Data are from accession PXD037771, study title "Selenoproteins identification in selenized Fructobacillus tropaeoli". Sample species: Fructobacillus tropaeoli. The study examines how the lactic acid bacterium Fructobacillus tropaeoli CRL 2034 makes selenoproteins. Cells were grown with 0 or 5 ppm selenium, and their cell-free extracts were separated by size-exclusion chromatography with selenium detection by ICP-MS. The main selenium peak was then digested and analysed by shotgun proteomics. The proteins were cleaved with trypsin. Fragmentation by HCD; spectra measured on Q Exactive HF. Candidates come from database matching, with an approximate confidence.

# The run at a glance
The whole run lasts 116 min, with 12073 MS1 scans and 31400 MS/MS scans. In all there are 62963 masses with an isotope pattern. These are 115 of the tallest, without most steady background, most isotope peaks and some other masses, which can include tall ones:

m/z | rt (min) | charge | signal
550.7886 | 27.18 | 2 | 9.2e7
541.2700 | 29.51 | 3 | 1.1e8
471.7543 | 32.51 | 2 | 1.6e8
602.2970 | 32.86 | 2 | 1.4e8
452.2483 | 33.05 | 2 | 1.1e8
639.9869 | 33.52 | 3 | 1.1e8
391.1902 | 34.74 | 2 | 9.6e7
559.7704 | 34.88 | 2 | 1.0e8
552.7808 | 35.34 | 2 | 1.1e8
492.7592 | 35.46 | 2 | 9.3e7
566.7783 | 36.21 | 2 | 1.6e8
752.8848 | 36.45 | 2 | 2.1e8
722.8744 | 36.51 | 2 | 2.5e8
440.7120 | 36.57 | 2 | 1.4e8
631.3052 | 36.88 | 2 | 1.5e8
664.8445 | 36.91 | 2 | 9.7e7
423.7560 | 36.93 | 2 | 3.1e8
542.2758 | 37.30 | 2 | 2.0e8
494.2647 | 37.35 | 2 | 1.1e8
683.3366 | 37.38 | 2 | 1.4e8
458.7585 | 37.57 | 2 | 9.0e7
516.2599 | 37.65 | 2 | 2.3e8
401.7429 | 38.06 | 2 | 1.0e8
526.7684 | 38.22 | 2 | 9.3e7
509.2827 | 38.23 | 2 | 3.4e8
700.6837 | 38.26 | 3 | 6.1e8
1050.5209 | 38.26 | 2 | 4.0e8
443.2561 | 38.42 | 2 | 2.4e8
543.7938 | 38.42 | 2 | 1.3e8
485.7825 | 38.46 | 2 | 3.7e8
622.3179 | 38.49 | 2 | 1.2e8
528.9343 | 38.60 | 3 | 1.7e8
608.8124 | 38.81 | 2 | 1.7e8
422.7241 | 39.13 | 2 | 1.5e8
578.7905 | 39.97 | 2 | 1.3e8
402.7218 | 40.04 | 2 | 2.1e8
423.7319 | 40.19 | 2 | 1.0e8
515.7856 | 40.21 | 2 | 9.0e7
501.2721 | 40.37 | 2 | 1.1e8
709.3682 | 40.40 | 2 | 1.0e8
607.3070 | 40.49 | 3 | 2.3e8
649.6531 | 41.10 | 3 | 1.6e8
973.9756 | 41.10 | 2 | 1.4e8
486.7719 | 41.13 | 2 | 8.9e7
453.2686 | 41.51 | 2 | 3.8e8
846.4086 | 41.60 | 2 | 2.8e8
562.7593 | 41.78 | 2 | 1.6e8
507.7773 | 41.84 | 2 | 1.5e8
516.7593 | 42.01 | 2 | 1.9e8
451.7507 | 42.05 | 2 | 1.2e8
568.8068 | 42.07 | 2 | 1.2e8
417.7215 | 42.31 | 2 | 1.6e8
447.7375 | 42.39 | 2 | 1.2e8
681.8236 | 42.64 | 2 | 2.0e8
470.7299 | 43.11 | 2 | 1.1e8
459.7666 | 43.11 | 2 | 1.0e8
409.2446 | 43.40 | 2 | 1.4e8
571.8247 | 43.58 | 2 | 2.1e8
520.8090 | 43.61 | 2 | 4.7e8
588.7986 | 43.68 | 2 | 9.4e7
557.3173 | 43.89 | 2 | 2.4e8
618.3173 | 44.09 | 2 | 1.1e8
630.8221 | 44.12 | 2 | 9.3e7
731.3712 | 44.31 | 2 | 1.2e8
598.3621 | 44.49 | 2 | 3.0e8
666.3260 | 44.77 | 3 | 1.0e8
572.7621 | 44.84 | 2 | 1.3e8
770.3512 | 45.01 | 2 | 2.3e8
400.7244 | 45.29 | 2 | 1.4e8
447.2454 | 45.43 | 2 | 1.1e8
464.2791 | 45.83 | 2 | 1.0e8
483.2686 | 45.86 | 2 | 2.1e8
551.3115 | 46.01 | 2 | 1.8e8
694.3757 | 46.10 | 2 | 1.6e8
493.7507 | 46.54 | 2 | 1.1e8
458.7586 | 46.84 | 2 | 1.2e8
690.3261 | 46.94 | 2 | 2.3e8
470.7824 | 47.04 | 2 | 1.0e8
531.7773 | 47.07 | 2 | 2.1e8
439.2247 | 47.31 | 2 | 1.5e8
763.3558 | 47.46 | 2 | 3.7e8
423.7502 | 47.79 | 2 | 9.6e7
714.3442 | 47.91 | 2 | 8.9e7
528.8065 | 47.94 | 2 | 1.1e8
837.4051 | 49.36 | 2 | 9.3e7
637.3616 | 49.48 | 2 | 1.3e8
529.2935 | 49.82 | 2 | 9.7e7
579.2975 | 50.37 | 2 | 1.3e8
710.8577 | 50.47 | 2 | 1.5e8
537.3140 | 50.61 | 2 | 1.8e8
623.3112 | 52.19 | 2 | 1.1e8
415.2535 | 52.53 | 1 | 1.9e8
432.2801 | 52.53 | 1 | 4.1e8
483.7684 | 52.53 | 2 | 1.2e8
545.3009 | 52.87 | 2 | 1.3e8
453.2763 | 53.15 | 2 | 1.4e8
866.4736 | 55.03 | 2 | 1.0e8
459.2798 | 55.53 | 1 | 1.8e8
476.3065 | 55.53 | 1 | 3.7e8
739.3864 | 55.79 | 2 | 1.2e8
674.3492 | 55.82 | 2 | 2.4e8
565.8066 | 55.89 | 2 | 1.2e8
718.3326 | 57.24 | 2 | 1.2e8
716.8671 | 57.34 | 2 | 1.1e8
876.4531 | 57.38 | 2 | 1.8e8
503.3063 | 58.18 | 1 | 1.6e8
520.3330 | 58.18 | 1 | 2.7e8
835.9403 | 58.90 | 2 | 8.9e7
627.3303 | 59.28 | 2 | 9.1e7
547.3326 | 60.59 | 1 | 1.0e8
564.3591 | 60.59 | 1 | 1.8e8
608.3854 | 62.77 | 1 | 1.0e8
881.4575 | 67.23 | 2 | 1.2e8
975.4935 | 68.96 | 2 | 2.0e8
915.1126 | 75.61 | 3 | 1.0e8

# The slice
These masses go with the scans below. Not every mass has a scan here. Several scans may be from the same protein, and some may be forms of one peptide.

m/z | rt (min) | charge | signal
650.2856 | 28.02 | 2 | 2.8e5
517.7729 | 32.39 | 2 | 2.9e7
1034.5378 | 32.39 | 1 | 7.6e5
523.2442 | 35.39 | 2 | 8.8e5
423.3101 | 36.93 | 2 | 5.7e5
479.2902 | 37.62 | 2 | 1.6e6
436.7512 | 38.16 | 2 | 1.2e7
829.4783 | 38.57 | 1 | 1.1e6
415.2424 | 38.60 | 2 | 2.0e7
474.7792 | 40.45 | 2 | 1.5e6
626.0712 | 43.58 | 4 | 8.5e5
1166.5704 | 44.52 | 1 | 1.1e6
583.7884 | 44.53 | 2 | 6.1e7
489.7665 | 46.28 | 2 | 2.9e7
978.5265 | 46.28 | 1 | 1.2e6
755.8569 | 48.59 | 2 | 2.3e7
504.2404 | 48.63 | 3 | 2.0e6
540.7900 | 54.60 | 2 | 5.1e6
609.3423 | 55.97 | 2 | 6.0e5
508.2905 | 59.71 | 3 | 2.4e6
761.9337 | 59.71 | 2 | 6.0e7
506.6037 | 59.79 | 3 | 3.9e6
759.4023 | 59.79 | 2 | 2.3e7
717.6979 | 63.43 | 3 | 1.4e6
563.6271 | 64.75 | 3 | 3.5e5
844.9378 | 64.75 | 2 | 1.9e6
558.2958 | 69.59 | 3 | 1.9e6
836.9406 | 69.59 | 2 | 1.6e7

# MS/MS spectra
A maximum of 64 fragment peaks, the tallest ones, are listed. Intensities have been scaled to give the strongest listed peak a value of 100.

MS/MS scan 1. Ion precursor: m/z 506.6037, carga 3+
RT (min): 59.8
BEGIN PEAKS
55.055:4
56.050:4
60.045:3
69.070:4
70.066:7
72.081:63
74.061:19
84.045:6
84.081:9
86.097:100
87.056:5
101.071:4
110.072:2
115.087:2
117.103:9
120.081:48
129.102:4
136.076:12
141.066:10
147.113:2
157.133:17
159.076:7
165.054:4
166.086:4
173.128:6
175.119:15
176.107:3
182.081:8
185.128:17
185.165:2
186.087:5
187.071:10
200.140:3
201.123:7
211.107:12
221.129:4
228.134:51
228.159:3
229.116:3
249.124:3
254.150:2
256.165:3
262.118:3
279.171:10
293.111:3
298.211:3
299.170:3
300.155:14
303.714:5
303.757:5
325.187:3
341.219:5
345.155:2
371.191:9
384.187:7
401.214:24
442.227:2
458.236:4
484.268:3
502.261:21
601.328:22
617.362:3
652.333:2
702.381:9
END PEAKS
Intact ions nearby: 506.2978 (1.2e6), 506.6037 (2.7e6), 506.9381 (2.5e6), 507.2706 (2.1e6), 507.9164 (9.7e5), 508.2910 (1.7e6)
Peak identities:
* 175.12 = y_1
* 401.21 = y_3
* 502.26 = y_4
* 601.33 = y_5
* 702.38 = y_6
* 187.07 = b_2
* 300.16 = b_3
* 371.19 = b_4
* 384.19 = y_3-NH3
* 652.33 = b_7-NH3
* 159.08 = a_2
* 157.13 = internal IA-CO
* 173.13 = internal TV-CO
* 185.13 = internal IA
* 186.09 = internal AN
* 201.12 = internal TV
* 221.13 = internal FT-CO
* 229.12 = internal DI
* 249.12 = internal FT
* 256.17 = internal ALA
* 262.12 = internal NF
* 298.21 = internal IAL
* 299.17 = internal LAN
* 70.07 = imm. P
* 72.08 = imm. V
* 74.06 = imm. T
* 84.05 = imm. E-H2O
* 86.10 = imm. L/I
* 87.06 = imm. N
* 120.08 = imm. F
Suggested sequence: ADIALANFTVTPER (confidence 99%)

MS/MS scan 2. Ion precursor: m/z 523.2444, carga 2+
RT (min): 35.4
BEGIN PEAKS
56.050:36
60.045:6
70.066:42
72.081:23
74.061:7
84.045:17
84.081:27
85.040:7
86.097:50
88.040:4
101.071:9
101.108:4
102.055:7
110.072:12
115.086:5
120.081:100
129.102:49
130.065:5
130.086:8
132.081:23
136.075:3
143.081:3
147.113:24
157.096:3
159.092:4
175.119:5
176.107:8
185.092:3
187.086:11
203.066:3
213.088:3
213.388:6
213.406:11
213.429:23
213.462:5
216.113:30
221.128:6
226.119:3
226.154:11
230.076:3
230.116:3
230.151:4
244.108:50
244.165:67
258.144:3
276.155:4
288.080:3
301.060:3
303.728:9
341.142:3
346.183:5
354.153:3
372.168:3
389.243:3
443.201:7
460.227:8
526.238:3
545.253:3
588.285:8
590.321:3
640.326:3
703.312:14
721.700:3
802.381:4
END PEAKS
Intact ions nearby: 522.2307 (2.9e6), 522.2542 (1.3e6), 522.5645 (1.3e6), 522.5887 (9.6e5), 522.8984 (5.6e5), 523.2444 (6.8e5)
Peak identities:
* 175.12 = y_1
* 346.18 = y_3
* 460.23 = y_4
* 588.29 = y_5
* 703.31 = y_6
* 802.38 = y_7
* 244.11 = b_2
* 443.20 = y_4-NH3
* 216.11 = a_2
* 72.08 = imm. V
* 84.05 = imm. Q-NH3
* 88.04 = imm. D
* 101.07 = imm. Q
* 159.09 = imm. W
Suggested sequence: GWVDQNGNR (confidence 99%)

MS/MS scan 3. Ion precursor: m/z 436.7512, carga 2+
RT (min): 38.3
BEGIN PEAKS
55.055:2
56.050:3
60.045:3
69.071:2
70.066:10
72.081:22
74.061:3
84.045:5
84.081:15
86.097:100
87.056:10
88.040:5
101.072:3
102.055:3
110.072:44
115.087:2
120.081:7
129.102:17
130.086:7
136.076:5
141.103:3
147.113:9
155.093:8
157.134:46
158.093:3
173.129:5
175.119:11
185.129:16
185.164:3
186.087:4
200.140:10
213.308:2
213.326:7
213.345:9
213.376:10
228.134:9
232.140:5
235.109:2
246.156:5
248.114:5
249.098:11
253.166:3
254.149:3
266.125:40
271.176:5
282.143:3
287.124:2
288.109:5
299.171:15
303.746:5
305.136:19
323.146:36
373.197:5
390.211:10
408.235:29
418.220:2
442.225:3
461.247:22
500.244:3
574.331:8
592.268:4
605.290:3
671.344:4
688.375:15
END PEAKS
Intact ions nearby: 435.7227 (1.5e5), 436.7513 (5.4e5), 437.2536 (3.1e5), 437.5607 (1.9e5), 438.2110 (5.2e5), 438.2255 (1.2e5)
Peak identities: none
Suggested sequence: no reliable match

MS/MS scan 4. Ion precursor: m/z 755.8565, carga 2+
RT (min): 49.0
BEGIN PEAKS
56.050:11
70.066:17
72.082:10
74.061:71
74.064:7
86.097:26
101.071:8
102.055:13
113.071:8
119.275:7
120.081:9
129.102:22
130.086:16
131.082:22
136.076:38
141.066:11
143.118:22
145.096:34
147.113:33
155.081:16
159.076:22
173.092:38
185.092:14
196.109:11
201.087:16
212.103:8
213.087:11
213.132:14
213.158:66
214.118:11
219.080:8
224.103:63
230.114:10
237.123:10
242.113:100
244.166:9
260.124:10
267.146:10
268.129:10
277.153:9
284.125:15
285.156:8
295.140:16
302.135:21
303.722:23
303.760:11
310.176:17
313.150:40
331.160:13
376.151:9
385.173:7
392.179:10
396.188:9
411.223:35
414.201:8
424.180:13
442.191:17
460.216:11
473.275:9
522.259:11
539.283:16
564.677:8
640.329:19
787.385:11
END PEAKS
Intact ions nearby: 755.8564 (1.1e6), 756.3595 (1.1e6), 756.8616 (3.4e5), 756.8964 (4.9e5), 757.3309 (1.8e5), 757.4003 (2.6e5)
Peak identities:
* 147.11 = y_1
* 310.18 = y_2
* 411.22 = y_3
* 539.28 = y_4
* 640.33 = y_5
* 159.08 = b_2
* 260.12 = b_3
* 331.16 = b_4
* 129.10 = y_1-H2O
* 130.09 = y_1-NH3
* 522.26 = y_4-NH3
* 141.07 = b_2-H2O
* 242.11 = b_3-H2O
* 313.15 = b_4-H2O
* 442.19 = b_5-H2O
* 131.08 = a_2
* 284.13 = internal TAE-H2O
* 302.14 = internal TAE
* 74.06 = imm. T
* 101.07 = imm. Q
* 102.06 = imm. E
* 120.08 = imm. F
* 136.08 = imm. Y
Suggested sequence: GTTAETYFTQTYK (confidence 99%)

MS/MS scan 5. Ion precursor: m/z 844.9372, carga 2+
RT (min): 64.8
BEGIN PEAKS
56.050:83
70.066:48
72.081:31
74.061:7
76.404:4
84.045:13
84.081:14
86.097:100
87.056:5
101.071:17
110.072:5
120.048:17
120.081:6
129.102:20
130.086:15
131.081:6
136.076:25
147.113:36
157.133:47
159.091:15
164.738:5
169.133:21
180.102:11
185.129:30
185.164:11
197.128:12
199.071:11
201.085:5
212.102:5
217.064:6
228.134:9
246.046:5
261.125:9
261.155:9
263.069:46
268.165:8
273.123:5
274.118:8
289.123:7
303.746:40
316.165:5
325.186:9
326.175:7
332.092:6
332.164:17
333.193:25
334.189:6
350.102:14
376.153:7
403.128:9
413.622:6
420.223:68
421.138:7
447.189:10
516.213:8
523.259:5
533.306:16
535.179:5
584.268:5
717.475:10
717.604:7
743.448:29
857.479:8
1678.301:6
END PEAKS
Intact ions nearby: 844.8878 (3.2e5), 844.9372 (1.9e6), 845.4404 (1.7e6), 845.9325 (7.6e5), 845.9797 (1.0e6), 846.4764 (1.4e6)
Peak identities:
* 147.11 = y_1
* 333.19 = y_2
* 420.22 = y_3
* 533.31 = y_4
* 743.45 = y_6
* 857.48 = y_7
* 185.13 = b_2
* 332.16 = b_3
* 447.19 = b_4
* 129.10 = y_1-H2O
* 130.09 = y_1-NH3
* 316.17 = y_2-NH3
* 268.17 = b_3-CH4SO
* 516.21 = b_5-H2O
* 157.13 = a_2
* 212.10 = internal NP
* 228.13 = internal NI
* 261.13 = internal LM(ox)
* 263.07 = internal M(ox)D
* 274.12 = internal SW
* 325.19 = internal INP
* 332.09 = internal M(ox)DS-H2O
* 350.10 = internal M(ox)DS
* 376.15 = internal LM(ox)D
* 421.14 = internal M(ox)DSA
* 70.07 = imm. P
* 84.08 = imm. K-NH3
* 86.10 = imm. L/I
* 87.06 = imm. N
* 159.09 = imm. W
Suggested sequence: ALM(ox)DSANINPLLSWK (confidence 99%)

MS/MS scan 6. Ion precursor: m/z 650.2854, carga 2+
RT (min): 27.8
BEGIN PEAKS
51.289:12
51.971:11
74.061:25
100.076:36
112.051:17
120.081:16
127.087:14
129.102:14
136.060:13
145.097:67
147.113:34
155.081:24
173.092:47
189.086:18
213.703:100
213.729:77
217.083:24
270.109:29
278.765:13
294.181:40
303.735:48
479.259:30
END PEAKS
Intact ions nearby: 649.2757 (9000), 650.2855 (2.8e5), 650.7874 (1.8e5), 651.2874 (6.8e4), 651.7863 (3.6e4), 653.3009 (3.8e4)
Peak identities:
* 147.11 = y_1
* 294.18 = y_2
* 479.26 = y_4
* 173.09 = b_2
* 129.10 = y_1-H2O
* 155.08 = b_2-H2O
* 270.11 = b_3-H2O
* 145.10 = a_2
* 189.09 = internal TD-CO
* 217.08 = internal TD
* 74.06 = imm. T
* 120.08 = imm. F
Suggested sequence: ATDTGM(ox)NNGQFK (confidence 90%)

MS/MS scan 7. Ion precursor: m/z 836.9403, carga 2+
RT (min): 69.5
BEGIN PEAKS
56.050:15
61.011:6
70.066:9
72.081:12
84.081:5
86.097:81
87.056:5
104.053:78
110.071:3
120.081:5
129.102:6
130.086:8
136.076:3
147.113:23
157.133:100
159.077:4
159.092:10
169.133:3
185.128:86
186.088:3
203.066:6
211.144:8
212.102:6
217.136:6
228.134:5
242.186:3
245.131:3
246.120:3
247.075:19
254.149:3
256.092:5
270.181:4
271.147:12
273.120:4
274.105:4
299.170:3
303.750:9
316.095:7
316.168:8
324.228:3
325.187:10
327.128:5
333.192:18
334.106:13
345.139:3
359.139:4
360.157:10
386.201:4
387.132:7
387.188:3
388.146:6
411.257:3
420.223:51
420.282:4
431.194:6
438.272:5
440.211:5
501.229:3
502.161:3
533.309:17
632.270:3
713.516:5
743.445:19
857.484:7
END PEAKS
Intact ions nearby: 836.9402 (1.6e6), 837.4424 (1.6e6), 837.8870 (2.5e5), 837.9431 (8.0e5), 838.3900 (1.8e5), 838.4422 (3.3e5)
Compared with scan 5, the neutral mass is about 15.99 Da lighter. The peaks in common include that scan's b_2, y_1, y_2, y_3, y_4, y_6 and y_7. Moved by the same mass: scan 5's b_3 to 316.17, b_4 to 431.19.
Peak identities:
* 147.11 = y_1
* 333.19 = y_2
* 420.22 = y_3
* 533.31 = y_4
* 743.45 = y_6
* 857.48 = y_7
* 185.13 = b_2
* 316.17 = b_3
* 431.19 = b_4
* 129.10 = y_1-H2O
* 130.09 = y_1-NH3
* 157.13 = a_2
* 159.08 = internal SA
* 186.09 = internal AN
* 203.07 = internal DS
* 211.14 = internal PL
* 212.10 = internal NP
* 217.14 = internal LM-CO
* 228.13 = internal NI
* 245.13 = internal LM
* 247.08 = internal MD
* 256.09 = internal DSA-H2O
* 273.12 = internal SAN
* 274.11 = internal DSA
* 299.17 = internal ANI
* 316.10 = internal MDS-H2O
* 324.23 = internal PLL
* 325.19 = internal INP
* 334.11 = internal MDS
* 360.16 = internal LMD
* 386.20 = internal SANI
* 388.15 = internal DSAN
* 411.26 = internal PLLS
* 438.27 = internal INPL
* 70.07 = imm. P
* 84.08 = imm. K-NH3
* 86.10 = imm. L/I
* 87.06 = imm. N
* 104.05 = imm. M
* 159.09 = imm. W
Suggested sequence: ALMDSANINPLLSWK (confidence 99%)

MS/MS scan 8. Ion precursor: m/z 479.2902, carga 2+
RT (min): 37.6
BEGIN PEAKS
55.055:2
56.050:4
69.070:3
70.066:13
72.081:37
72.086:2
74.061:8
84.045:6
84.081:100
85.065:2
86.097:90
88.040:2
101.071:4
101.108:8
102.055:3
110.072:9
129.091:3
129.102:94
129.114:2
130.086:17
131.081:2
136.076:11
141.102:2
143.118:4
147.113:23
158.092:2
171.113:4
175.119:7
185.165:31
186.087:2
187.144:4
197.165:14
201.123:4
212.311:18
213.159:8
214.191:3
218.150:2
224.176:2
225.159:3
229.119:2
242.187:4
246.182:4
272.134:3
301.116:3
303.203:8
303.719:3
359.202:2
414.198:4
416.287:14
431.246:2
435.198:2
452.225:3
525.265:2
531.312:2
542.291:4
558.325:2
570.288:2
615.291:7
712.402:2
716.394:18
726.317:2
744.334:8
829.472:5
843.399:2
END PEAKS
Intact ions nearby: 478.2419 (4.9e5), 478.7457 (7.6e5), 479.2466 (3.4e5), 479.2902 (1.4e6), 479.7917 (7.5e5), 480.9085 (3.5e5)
Peak identities:
* 147.11 = y_1
* 246.18 = y_2
* 303.20 = y_3
* 416.29 = y_4
* 531.31 = y_5
* 716.39 = y_7
* 829.47 = y_8
* 242.19 = b_2
* 542.29 = b_5
* 712.40 = b_7
* 129.10 = y_1-H2O
* 130.09 = y_1-NH3
* 224.18 = b_2-H2O
* 225.16 = b_2-NH3
* 525.27 = b_5-NH3
* 101.11 = a_1
* 214.19 = a_2
* 301.12 = internal GQD
* 414.20 = internal IGQD
* 72.08 = imm. V
* 84.05 = imm. Q-NH3
* 84.08 = imm. K-NH3
* 86.10 = imm. L/I
* 88.04 = imm. D
* 101.07 = imm. Q
Suggested sequence: KIGQDLGVK (confidence 99%)

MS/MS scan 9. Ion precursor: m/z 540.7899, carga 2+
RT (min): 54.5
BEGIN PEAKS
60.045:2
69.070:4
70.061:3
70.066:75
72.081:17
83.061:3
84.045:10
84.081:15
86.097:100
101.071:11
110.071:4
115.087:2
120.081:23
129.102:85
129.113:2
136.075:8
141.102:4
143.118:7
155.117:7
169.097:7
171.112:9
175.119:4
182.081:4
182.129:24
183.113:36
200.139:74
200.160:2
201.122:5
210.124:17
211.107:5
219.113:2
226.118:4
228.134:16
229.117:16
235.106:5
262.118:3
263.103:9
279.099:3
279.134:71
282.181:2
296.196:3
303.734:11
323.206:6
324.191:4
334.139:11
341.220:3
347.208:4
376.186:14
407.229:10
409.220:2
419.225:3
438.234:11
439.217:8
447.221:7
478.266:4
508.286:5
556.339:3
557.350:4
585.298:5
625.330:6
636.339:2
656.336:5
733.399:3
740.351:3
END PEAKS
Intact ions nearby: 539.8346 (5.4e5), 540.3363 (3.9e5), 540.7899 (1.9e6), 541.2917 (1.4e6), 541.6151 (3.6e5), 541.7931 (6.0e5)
Peak identities:
* 182.08 = y_1
* 279.13 = y_2
* 407.23 = y_3
* 478.27 = y_4
* 625.33 = y_5
* 228.13 = b_2
* 341.22 = b_3
* 210.12 = b_2-H2O
* 211.11 = b_2-NH3
* 323.21 = b_3-H2O
* 324.19 = b_3-NH3
* 438.23 = b_4-H2O
* 439.22 = b_4-NH3
* 585.30 = b_5-H2O
* 656.34 = b_6-H2O
* 101.07 = a_1
* 200.14 = a_2
* 201.12 = internal ID-CO
* 219.11 = internal FA
* 229.12 = internal ID
* 235.11 = internal DF-CO
* 263.10 = internal DF
* 334.14 = internal DFA
* 347.21 = internal FAK
* 376.19 = internal IDF
* 447.22 = internal IDFA
* 70.07 = imm. P
* 72.08 = imm. V
* 84.05 = imm. Q-NH3
* 84.08 = imm. K-NH3
* 86.10 = imm. L/I
* 120.08 = imm. F
* 136.08 = imm. Y
Suggested sequence: QVIDFAKPY (confidence 99%)

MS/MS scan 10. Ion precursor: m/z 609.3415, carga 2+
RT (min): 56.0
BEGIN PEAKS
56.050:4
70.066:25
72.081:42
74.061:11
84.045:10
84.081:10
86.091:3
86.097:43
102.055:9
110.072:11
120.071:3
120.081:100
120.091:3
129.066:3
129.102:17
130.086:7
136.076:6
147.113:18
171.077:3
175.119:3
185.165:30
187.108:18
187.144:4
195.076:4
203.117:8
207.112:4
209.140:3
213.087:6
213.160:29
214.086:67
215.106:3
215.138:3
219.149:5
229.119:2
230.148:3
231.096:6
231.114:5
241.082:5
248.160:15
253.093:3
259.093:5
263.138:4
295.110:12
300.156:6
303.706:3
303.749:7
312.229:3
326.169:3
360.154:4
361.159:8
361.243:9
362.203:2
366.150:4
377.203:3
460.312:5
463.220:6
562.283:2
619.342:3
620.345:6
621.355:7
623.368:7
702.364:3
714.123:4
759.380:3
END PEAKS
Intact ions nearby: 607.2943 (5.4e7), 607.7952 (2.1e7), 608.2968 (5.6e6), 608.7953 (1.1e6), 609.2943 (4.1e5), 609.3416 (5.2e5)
Peak identities:
* 147.11 = y_1
* 248.16 = y_2
* 377.20 = y_3
* 702.36 = y_6
* 759.38 = y_7
* 213.16 = b_2
* 312.23 = b_3
* 129.10 = y_1-H2O
* 130.09 = y_1-NH3
* 230.15 = y_2-H2O
* 185.17 = a_2
* 213.09 = internal ET-H2O
* 229.12 = internal EV
* 231.10 = internal ET
* 326.17 = internal PEV
* 70.07 = imm. P
* 72.08 = imm. V
* 74.06 = imm. T
* 84.05 = imm. E-H2O
* 84.08 = imm. K-NH3
* 86.10 = imm. L/I
* 102.06 = imm. E
* 120.08 = imm. F
Suggested sequence: VLVFGPEVETK (confidence 99%)

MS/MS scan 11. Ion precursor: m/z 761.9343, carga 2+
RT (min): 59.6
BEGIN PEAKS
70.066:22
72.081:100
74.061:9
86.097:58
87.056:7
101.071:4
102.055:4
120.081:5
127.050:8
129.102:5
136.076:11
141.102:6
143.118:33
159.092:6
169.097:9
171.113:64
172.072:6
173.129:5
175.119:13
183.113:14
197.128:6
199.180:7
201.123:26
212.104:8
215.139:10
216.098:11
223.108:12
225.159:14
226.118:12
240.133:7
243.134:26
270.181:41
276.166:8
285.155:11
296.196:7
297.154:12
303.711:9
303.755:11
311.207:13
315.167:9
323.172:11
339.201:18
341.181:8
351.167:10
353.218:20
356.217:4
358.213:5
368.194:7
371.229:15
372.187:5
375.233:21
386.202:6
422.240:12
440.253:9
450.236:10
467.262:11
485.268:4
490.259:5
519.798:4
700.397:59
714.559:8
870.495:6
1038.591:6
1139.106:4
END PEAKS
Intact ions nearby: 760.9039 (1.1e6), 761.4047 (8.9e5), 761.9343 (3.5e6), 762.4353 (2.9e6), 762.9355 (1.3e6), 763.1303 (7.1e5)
Peak identities:
* 175.12 = y_1
* 276.17 = y_2
* 375.23 = y_3
* 490.26 = y_4
* 700.40 = y_6
* 870.50 = y_8
* 1038.59 = y_10
* 519.80 = y_10++
* 171.11 = b_2
* 270.18 = b_3
* 371.23 = b_4
* 485.27 = b_5
* 358.21 = y_3-NH3
* 353.22 = b_4-H2O
* 467.26 = b_5-H2O
* 143.12 = a_2
* 141.10 = internal PA-CO
* 169.10 = internal PA
* 173.13 = internal VT-CO
* 183.11 = internal VT-H2O
* 201.12 = internal VT
* 212.10 = internal NP
* 216.10 = internal TN
* 226.12 = internal PAG
* 297.15 = internal VTN-H2O
* 315.17 = internal VTN
* 339.20 = internal PAGL
* 70.07 = imm. P
* 72.08 = imm. V
* 74.06 = imm. T
* 86.10 = imm. L/I
* 87.06 = imm. N
Suggested sequence: GIVTNPAGLPLDVTR (confidence 99%)

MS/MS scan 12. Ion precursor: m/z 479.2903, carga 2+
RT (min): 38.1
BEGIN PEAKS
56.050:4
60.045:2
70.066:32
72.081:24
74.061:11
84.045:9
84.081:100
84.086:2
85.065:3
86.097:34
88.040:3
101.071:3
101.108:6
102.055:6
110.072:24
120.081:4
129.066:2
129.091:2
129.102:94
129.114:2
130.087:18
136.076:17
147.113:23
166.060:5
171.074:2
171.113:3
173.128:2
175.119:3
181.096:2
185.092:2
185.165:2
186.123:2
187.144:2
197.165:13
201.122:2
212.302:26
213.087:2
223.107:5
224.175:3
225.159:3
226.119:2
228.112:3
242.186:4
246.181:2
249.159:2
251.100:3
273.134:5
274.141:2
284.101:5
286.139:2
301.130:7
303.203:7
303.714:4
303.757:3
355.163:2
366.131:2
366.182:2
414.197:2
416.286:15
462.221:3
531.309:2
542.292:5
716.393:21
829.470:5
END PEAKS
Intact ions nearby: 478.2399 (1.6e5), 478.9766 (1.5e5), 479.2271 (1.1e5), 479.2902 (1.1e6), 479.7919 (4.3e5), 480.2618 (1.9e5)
Same precursor as scan 8 and at about the same time. Shared peaks include scan 8's b_5, y_1, y_2, y_3, y_4, y_5, y_7 and y_8.
Peak identities:
* 147.11 = y_1
* 246.18 = y_2
* 303.20 = y_3
* 416.29 = y_4
* 531.31 = y_5
* 716.39 = y_7
* 829.47 = y_8
* 242.19 = b_2
* 542.29 = b_5
* 129.10 = y_1-H2O
* 130.09 = y_1-NH3
* 224.18 = b_2-H2O
* 225.16 = b_2-NH3
* 101.11 = a_1
* 286.14 = internal DLG
* 414.20 = internal IGQD
* 72.08 = imm. V
* 84.05 = imm. Q-NH3
* 84.08 = imm. K-NH3
* 86.10 = imm. L/I
* 88.04 = imm. D
* 101.07 = imm. Q
Suggested sequence: KIGQDLGVK (confidence 99%)

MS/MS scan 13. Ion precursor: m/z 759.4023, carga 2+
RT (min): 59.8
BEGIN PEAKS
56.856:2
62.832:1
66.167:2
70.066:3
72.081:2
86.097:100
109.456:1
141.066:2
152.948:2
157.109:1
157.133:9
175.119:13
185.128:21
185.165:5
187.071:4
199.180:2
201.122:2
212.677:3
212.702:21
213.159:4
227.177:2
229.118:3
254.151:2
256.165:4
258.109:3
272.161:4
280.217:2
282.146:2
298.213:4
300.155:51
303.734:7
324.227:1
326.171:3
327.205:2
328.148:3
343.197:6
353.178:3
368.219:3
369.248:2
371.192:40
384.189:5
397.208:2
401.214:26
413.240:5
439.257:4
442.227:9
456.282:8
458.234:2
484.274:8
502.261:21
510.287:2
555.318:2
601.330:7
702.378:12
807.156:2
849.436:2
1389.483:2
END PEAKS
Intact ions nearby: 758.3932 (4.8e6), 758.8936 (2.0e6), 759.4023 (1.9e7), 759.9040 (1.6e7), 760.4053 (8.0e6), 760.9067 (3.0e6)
Same neutral mass as scan 1, in a different charge state and at about the same time. Recurring here: scan 1's b_2, b_3, b_4, y_1, y_3, y_4, y_5 and y_6.
Peak identities:
* 175.12 = y_1
* 401.21 = y_3
* 502.26 = y_4
* 601.33 = y_5
* 702.38 = y_6
* 187.07 = b_2
* 300.16 = b_3
* 371.19 = b_4
* 484.27 = b_5
* 555.32 = b_6
* 157.11 = y_1-H2O
* 384.19 = y_3-NH3
* 282.15 = b_3-H2O
* 353.18 = b_4-H2O
* 272.16 = a_3
* 343.20 = a_4
* 456.28 = a_5
* 157.13 = internal IA-CO
* 185.13 = internal IA
* 201.12 = internal TV
* 229.12 = internal DI
* 256.17 = internal ALA
* 298.21 = internal IAL
* 328.15 = internal TPE
* 369.25 = internal IALA
* 413.24 = internal DIAL
* 70.07 = imm. P
* 72.08 = imm. V
* 86.10 = imm. L/I
Suggested sequence: ADIALANFTVTPER (confidence 99%)

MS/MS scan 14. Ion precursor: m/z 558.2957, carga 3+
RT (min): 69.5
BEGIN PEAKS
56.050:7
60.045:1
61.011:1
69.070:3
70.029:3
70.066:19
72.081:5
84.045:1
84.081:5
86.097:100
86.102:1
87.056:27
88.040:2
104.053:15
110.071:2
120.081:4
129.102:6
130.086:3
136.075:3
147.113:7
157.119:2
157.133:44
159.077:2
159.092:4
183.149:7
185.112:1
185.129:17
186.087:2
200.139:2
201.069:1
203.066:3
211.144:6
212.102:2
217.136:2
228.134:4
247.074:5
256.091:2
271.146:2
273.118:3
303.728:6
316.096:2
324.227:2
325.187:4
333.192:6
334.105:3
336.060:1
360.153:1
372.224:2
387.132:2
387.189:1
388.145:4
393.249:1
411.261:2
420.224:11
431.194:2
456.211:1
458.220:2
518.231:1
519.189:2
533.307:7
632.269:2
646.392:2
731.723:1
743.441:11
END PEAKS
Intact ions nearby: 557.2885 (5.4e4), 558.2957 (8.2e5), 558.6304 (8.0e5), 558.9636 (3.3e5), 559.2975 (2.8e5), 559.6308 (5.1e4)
The same neutral mass as scan 7, at another charge and at about the same time. Recurring here: that scan's b_2, b_4, y_1, y_2, y_3, y_4 and y_6.
Peak identities:
* 147.11 = y_1
* 333.19 = y_2
* 420.22 = y_3
* 533.31 = y_4
* 646.39 = y_5
* 743.44 = y_6
* 372.22 = y_6++
* 185.13 = b_2
* 431.19 = b_4
* 518.23 = b_5
* 129.10 = y_1-H2O
* 130.09 = y_1-NH3
* 157.13 = a_2
* 159.08 = internal SA
* 183.15 = internal PL-CO
* 186.09 = internal AN
* 200.14 = internal NI-CO
* 203.07 = internal DS
* 211.14 = internal PL
* 212.10 = internal NP
* 228.13 = internal NI
* 247.07 = internal MD
* 273.12 = internal SAN
* 316.10 = internal MDS-H2O
* 324.23 = internal PLL
* 325.19 = internal INP
* 334.11 = internal MDS
* 388.15 = internal DSAN
* 411.26 = internal PLLS
* 60.05 = imm. S
* 70.07 = imm. P
* 84.08 = imm. K-NH3
* 86.10 = imm. L/I
* 87.06 = imm. N
* 88.04 = imm. D
* 104.05 = imm. M
* 159.09 = imm. W
Suggested sequence: ALMDSANINPLLSWK (confidence 99%)

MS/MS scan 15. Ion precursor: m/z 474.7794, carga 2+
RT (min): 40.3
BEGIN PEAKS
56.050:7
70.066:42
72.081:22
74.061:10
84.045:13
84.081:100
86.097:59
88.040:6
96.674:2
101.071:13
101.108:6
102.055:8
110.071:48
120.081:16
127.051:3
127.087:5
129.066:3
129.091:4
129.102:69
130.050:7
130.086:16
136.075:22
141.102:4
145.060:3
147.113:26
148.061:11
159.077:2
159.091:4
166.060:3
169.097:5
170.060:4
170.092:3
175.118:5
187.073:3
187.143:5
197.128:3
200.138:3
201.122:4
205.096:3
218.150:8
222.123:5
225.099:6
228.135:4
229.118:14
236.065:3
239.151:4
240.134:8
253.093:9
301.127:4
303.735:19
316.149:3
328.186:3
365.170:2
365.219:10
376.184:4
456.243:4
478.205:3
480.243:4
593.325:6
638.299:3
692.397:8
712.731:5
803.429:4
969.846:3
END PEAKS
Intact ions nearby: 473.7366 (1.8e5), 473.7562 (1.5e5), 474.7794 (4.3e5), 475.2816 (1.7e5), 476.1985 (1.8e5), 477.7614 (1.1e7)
Peak identities:
* 147.11 = y_1
* 218.15 = y_2
* 365.22 = y_3
* 480.24 = y_4
* 593.33 = y_5
* 692.40 = y_6
* 129.10 = y_1-H2O
* 130.09 = y_1-NH3
* 200.14 = y_2-H2O
* 201.12 = y_2-NH3
* 803.43 = y_7-NH3
* 239.15 = b_2-H2O
* 240.13 = b_2-NH3
* 101.11 = a_1
* 328.19 = internal VID
* 376.18 = internal IDF
* 456.24 = internal QVID
* 72.08 = imm. V
* 84.05 = imm. Q-NH3
* 84.08 = imm. K-NH3
* 86.10 = imm. L/I
* 88.04 = imm. D
* 101.07 = imm. Q
* 120.08 = imm. F
Suggested sequence: KQVIDFAK (confidence 99%)

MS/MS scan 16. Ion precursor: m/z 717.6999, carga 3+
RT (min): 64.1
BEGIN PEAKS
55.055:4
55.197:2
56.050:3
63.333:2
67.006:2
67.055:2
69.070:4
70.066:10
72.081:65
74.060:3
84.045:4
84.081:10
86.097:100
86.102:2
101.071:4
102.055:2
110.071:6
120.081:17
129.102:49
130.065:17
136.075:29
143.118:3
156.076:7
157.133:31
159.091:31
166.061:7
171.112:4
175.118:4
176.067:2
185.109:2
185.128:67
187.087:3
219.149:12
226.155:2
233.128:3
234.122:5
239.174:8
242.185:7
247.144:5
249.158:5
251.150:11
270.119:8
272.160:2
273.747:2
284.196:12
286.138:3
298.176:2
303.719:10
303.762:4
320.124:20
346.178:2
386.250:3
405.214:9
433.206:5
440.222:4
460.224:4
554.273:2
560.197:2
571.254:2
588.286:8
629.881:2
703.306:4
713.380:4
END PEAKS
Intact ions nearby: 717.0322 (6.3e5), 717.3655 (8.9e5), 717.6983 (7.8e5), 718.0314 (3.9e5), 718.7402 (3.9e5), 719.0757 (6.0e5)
Peak identities:
* 175.12 = y_1
* 346.18 = y_3
* 460.22 = y_4
* 588.29 = y_5
* 703.31 = y_6
* 185.13 = b_2
* 284.20 = b_3
* 571.25 = y_5-NH3
* 157.13 = a_2
* 143.12 = internal AV-CO
* 171.11 = internal AV
* 219.15 = internal VF-CO
* 226.16 = internal KP
* 242.19 = internal LK
* 247.14 = internal VF
* 286.14 = internal GDL
* 320.12 = internal FGD
* 433.21 = internal FGDL
* 70.07 = imm. P
* 72.08 = imm. V
* 84.05 = imm. Q-NH3
* 84.08 = imm. K-NH3
* 86.10 = imm. L/I
* 101.07 = imm. Q
* 120.08 = imm. F
* 136.08 = imm. Y
* 159.09 = imm. W
Suggested sequence: IAVFGDLKPYGWVDQNGNR with an M+2 precursor (confidence 70%); alternatively anything else (confidence 30%)

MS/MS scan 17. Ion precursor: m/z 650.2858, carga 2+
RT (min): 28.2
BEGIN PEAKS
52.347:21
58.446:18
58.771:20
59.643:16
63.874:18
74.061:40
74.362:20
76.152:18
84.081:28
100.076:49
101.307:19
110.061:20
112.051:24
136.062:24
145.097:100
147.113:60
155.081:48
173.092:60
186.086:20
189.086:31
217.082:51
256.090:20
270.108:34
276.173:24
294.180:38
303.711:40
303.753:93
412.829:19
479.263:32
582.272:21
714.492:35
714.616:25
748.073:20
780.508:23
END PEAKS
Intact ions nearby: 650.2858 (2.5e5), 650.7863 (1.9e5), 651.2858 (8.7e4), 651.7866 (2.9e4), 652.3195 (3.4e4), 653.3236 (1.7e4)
The same precursor as scan 6 and at about the same time. Shared peaks include that scan's b_2, y_1, y_2 and y_4.
Peak identities:
* 147.11 = y_1
* 294.18 = y_2
* 479.26 = y_4
* 173.09 = b_2
* 276.17 = y_2-H2O
* 155.08 = b_2-H2O
* 270.11 = b_3-H2O
* 145.10 = a_2
* 74.06 = imm. T
* 84.08 = imm. K-NH3
Suggested sequence: ATDTGM(ox)NNGQFK (confidence 90%)

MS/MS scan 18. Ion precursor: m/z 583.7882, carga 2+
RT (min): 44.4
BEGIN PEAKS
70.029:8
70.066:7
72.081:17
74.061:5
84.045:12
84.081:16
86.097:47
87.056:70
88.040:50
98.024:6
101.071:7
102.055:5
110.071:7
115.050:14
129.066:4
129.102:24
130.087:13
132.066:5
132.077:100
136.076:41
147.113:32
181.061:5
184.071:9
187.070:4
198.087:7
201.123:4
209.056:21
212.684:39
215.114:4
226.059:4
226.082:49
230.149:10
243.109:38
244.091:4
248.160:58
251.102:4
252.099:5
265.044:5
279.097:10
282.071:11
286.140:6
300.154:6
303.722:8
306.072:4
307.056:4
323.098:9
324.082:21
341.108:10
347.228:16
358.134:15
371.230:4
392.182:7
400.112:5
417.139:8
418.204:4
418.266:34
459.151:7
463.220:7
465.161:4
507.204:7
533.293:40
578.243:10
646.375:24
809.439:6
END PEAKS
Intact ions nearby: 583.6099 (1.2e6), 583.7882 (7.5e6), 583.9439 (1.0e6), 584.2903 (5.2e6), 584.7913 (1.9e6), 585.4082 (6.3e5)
Peak identities:
* 147.11 = y_1
* 248.16 = y_2
* 347.23 = y_3
* 418.27 = y_4
* 533.29 = y_5
* 646.38 = y_6
* 809.44 = y_7
* 243.11 = b_2
* 358.13 = b_3
* 129.10 = y_1-H2O
* 130.09 = y_1-NH3
* 230.15 = y_2-H2O
* 226.08 = b_2-NH3
* 341.11 = b_3-NH3
* 87.06 = a_1
* 215.11 = a_2
* 187.07 = internal DA
* 201.12 = internal VT
* 244.09 = internal QD
* 251.10 = internal DY-CO
* 279.10 = internal DY
* 286.14 = internal DAV
* 300.15 = internal IDA
* 392.18 = internal DYI
* 463.22 = internal YIDA
* 72.08 = imm. V
* 74.06 = imm. T
* 84.05 = imm. Q-NH3
* 84.08 = imm. K-NH3
* 86.10 = imm. L/I
* 88.04 = imm. D
* 101.07 = imm. Q
* 136.08 = imm. Y
Suggested sequence: NQDYIDAVTK (confidence 99%)

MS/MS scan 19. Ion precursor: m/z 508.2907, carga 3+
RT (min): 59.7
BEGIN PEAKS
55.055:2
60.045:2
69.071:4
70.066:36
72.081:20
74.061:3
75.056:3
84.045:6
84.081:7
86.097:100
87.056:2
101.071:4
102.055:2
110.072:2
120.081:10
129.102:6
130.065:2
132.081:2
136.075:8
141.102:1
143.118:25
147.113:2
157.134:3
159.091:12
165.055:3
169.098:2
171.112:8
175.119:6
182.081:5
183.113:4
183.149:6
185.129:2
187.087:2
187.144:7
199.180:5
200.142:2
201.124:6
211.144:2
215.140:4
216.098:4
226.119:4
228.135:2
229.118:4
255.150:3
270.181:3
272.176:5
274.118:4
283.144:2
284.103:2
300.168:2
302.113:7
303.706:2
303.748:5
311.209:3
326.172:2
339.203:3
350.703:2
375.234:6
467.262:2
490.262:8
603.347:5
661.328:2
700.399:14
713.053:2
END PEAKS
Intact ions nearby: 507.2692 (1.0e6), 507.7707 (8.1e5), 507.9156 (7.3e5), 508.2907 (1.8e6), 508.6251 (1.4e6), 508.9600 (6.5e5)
The same neutral mass as scan 11, at another charge and at about the same time. The peaks in common include scan 11's b_2, b_3, y_1, y_3, y_4 and y_6.
Peak identities:
* 175.12 = y_1
* 375.23 = y_3
* 490.26 = y_4
* 603.35 = y_5
* 700.40 = y_6
* 350.70 = y_6++
* 171.11 = b_2
* 270.18 = b_3
* 467.26 = b_5-H2O
* 143.12 = a_2
* 141.10 = internal PA-CO
* 169.10 = internal PA
* 183.11 = internal VT-H2O
* 183.15 = internal LP-CO
* 201.12 = internal VT
* 211.14 = internal LP
* 216.10 = internal TN
* 226.12 = internal PAG
* 229.12 = internal LD
* 326.17 = internal PLD
* 339.20 = internal PAGL
* 70.07 = imm. P
* 72.08 = imm. V
* 74.06 = imm. T
* 86.10 = imm. L/I
* 87.06 = imm. N
Suggested sequence: GIVTNPAGLPLDVTR (confidence 99%)

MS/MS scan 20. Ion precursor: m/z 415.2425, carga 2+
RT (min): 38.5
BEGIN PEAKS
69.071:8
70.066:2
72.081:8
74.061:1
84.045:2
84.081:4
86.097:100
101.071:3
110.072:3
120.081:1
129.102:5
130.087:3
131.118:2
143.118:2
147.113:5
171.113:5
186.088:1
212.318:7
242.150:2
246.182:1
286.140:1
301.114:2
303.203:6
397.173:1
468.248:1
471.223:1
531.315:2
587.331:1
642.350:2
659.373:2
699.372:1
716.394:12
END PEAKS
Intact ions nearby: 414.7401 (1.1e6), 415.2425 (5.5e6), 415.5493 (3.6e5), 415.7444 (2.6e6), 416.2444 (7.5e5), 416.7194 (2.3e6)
Relative to scan 8, this peptide measures about 128.10 Da lighter. Shared peaks include that scan's y_1, y_2, y_3, y_5 and y_7.
Peak identities:
* 147.11 = y_1
* 246.18 = y_2
* 303.20 = y_3
* 531.32 = y_5
* 659.37 = y_6
* 716.39 = y_7
* 171.11 = b_2
* 129.10 = y_1-H2O
* 130.09 = y_1-NH3
* 642.35 = y_6-NH3
* 699.37 = y_7-NH3
* 397.17 = b_4-NH3
* 143.12 = a_2
* 186.09 = internal GQ
* 286.14 = internal DLG
* 301.11 = internal GQD
* 72.08 = imm. V
* 84.05 = imm. Q-NH3
* 84.08 = imm. K-NH3
* 86.10 = imm. L/I
* 101.07 = imm. Q
Suggested sequence: IGQDLGVK (confidence 95%)

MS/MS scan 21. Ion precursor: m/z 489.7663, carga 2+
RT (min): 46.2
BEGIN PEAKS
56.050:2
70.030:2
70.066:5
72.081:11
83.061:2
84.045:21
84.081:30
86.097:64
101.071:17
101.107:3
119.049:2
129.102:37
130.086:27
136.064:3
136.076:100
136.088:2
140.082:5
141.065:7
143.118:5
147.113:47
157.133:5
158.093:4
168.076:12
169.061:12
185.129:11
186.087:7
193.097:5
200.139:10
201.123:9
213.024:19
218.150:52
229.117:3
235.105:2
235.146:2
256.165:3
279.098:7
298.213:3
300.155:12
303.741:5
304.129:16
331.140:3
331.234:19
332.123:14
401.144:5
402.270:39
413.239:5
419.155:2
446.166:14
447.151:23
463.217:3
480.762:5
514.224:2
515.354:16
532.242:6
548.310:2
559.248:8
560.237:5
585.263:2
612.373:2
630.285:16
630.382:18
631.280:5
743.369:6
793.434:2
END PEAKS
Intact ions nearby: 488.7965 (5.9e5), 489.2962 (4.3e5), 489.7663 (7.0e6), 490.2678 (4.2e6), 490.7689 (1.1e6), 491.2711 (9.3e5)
Peak identities:
* 147.11 = y_1
* 218.15 = y_2
* 331.23 = y_3
* 402.27 = y_4
* 515.35 = y_5
* 630.38 = y_6
* 186.09 = b_2
* 129.10 = y_1-H2O
* 130.09 = y_1-NH3
* 200.14 = y_2-H2O
* 201.12 = y_2-NH3
* 612.37 = y_6-H2O
* 168.08 = b_2-H2O
* 169.06 = b_2-NH3
* 331.14 = b_3-H2O
* 332.12 = b_3-NH3
* 446.17 = b_4-H2O
* 447.15 = b_4-NH3
* 559.25 = b_5-H2O
* 560.24 = b_5-NH3
* 630.29 = b_6-H2O
* 743.37 = b_7-H2O
* 101.07 = a_1
* 158.09 = a_2
* 480.76 = parent-H2O++
* 157.13 = internal IA-CO
* 185.13 = internal IA
* 229.12 = internal DI
* 256.17 = internal ALA
* 279.10 = internal YD
* 298.21 = internal IAL
* 300.16 = internal DIA
* 413.24 = internal DIAL
* 463.22 = internal YDIA
* 84.05 = imm. Q-NH3
* 84.08 = imm. K-NH3
* 86.10 = imm. L/I
* 101.11 = imm. K
* 136.08 = imm. Y
Suggested sequence: QGYDIALAK (confidence 99%)

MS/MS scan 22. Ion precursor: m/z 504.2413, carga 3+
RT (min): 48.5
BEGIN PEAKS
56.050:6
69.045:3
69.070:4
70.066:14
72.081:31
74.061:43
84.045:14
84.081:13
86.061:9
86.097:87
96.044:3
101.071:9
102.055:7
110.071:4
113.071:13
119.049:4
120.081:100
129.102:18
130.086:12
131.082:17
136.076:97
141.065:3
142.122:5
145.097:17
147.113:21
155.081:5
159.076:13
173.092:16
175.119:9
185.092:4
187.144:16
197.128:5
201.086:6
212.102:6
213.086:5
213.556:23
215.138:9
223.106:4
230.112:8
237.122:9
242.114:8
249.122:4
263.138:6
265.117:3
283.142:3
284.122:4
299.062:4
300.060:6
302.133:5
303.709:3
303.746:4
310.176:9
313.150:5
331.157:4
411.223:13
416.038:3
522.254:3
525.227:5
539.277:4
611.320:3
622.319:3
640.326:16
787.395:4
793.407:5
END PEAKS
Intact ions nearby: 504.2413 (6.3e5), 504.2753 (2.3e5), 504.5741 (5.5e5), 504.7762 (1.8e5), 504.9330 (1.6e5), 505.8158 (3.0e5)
Same neutral mass as scan 4, at another charge and at about the same time. Recurring here: that scan's b_2, b_4, y_1, y_2, y_3, y_4 and y_5.
Peak identities:
* 147.11 = y_1
* 74.06 = y_1++
* 310.18 = y_2
* 411.22 = y_3
* 539.28 = y_4
* 640.33 = y_5
* 787.40 = y_6
* 159.08 = b_2
* 331.16 = b_4
* 129.10 = y_1-H2O
* 130.09 = y_1-NH3
* 522.25 = y_4-NH3
* 622.32 = y_5-H2O
* 141.07 = b_2-H2O
* 242.11 = b_3-H2O
* 313.15 = b_4-H2O
* 131.08 = a_2
* 145.10 = internal TA-CO
* 155.08 = internal TA-H2O
* 173.09 = internal TA
* 201.09 = internal AE
* 212.10 = internal TQ-H2O
* 230.11 = internal TQ
* 237.12 = internal TY-CO
* 249.12 = internal FT
* 265.12 = internal TY
* 284.12 = internal TAE-H2O
* 302.13 = internal TAE
* 84.05 = imm. E-H2O
* 84.08 = imm. K-NH3
* 101.07 = imm. Q
* 102.06 = imm. E
* 120.08 = imm. F
* 136.08 = imm. Y
Suggested sequence: GTTAETYFTQTYK (confidence 99%)

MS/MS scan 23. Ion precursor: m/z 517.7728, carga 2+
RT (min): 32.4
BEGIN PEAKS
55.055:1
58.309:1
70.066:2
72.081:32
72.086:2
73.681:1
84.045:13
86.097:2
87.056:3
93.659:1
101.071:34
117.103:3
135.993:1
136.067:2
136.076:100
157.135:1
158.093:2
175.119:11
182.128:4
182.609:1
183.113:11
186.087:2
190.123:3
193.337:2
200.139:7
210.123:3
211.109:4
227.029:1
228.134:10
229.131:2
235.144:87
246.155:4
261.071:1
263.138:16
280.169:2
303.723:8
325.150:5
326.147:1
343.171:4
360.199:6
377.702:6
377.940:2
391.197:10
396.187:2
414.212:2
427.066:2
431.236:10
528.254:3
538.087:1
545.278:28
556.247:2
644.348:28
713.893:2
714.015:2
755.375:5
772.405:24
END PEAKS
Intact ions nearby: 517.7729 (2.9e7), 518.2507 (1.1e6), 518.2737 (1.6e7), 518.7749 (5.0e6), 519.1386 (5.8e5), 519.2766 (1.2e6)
Peak identities:
* 175.12 = y_1
* 246.16 = y_2
* 360.20 = y_3
* 431.24 = y_4
* 545.28 = y_5
* 644.35 = y_6
* 772.41 = y_7
* 263.14 = b_2
* 391.20 = b_3
* 158.09 = y_1-NH3
* 229.13 = y_2-NH3
* 343.17 = y_3-NH3
* 414.21 = y_4-NH3
* 528.25 = y_5-NH3
* 755.38 = y_7-NH3
* 235.14 = a_2
* 186.09 = internal NA
* 200.14 = internal VQ-CO
* 228.13 = internal VQ
* 72.08 = imm. V
* 84.05 = imm. Q-NH3
* 87.06 = imm. N
* 101.07 = imm. Q
* 136.08 = imm. Y
Suggested sequence: YVQVNANAR (confidence 99%)

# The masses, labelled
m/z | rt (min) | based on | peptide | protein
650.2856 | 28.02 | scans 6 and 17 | ATDTGM(ox)NNGQFK | Periplasmic component (OppA) (A0ABM9N0L3)
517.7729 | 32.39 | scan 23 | YVQVNANAR | Periplasmic component/domain (HisJ) (A0ABM9MWG8)
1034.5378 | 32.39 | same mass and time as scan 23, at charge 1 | YVQVNANAR | Periplasmic component/domain (HisJ) (A0ABM9MWG8)
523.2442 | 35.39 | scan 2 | GWVDQNGNR | Periplasmic component/domain (HisJ) (A0ABM9MWG8)
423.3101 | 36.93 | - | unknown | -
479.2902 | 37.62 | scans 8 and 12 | KIGQDLGVK | Periplasmic component/domain (HisJ) (A0ABM9MWG8)
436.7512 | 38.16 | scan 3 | unknown | -
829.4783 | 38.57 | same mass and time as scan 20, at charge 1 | IGQDLGVK | Periplasmic component/domain (HisJ) (A0ABM9MWG8)
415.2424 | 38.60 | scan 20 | IGQDLGVK | Periplasmic component/domain (HisJ) (A0ABM9MWG8)
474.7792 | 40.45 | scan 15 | KQVIDFAK | Periplasmic component/domain (HisJ) (A0ABM9MWG8)
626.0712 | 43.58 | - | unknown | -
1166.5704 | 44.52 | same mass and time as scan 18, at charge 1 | NQDYIDAVTK | Periplasmic component (OppA) (A0ABM9N0L3)
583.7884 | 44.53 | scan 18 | NQDYIDAVTK | Periplasmic component (OppA) (A0ABM9N0L3)
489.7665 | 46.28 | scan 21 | QGYDIALAK | Periplasmic component/domain (HisJ) (A0ABM9MWG8)
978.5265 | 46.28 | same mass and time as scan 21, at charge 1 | QGYDIALAK | Periplasmic component/domain (HisJ) (A0ABM9MWG8)
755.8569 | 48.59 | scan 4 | GTTAETYFTQTYK | Periplasmic component/domain (HisJ) (A0ABM9MWG8)
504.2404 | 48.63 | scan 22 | GTTAETYFTQTYK | Periplasmic component/domain (HisJ) (A0ABM9MWG8)
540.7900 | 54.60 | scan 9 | QVIDFAKPY | Periplasmic component/domain (HisJ) (A0ABM9MWG8)
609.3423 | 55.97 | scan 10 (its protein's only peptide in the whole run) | VLVFGPEVETK | DNA repair exonuclease SbcCD nuclease subunit (SbcD) (A0ABN9YSH0) (rests on one peptide)
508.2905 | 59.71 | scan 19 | GIVTNPAGLPLDVTR | Periplasmic component (OppA) (A0ABM9N0L3)
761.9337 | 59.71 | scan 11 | GIVTNPAGLPLDVTR | Periplasmic component (OppA) (A0ABM9N0L3)
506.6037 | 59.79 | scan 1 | ADIALANFTVTPER | Periplasmic component/domain (HisJ) (A0ABM9MWG8)
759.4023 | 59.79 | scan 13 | ADIALANFTVTPER | Periplasmic component/domain (HisJ) (A0ABM9MWG8)
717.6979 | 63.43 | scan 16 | IAVFGDLKPYGWVDQNGNR with an M+2 precursor (uncertain) | Periplasmic component/domain (HisJ) (A0ABM9MWG8), if the peptide is right
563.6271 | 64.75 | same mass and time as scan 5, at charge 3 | ALM(ox)DSANINPLLSWK | Periplasmic component (OppA) (A0ABM9N0L3)
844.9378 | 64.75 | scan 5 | ALM(ox)DSANINPLLSWK | Periplasmic component (OppA) (A0ABM9N0L3)
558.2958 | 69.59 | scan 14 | ALMDSANINPLLSWK | Periplasmic component (OppA) (A0ABM9N0L3)
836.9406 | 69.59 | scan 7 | ALMDSANINPLLSWK | Periplasmic component (OppA) (A0ABM9N0L3)

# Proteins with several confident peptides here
- Scans 1, 2, 4, 8, 9, 12, 13, 15, 20, 21, 22 and 23: 9 peptides of Periplasmic component/domain (HisJ) (R53137_KAKDMLNK_01014, A0ABM9MWG8). These scans cover residues 59-85, 88-96, 105-128 and 159-171 of its 279 residues. Scan 16 may belong here too.
- Scans 5, 6, 7, 11, 14, 17, 18 and 19: 4 peptides of Periplasmic component (OppA) (R53137_KAKDMLNK_01432, A0ABM9N0L3). These scans cover residues 460-481, 503-517 and 528-542 of its 546 residues.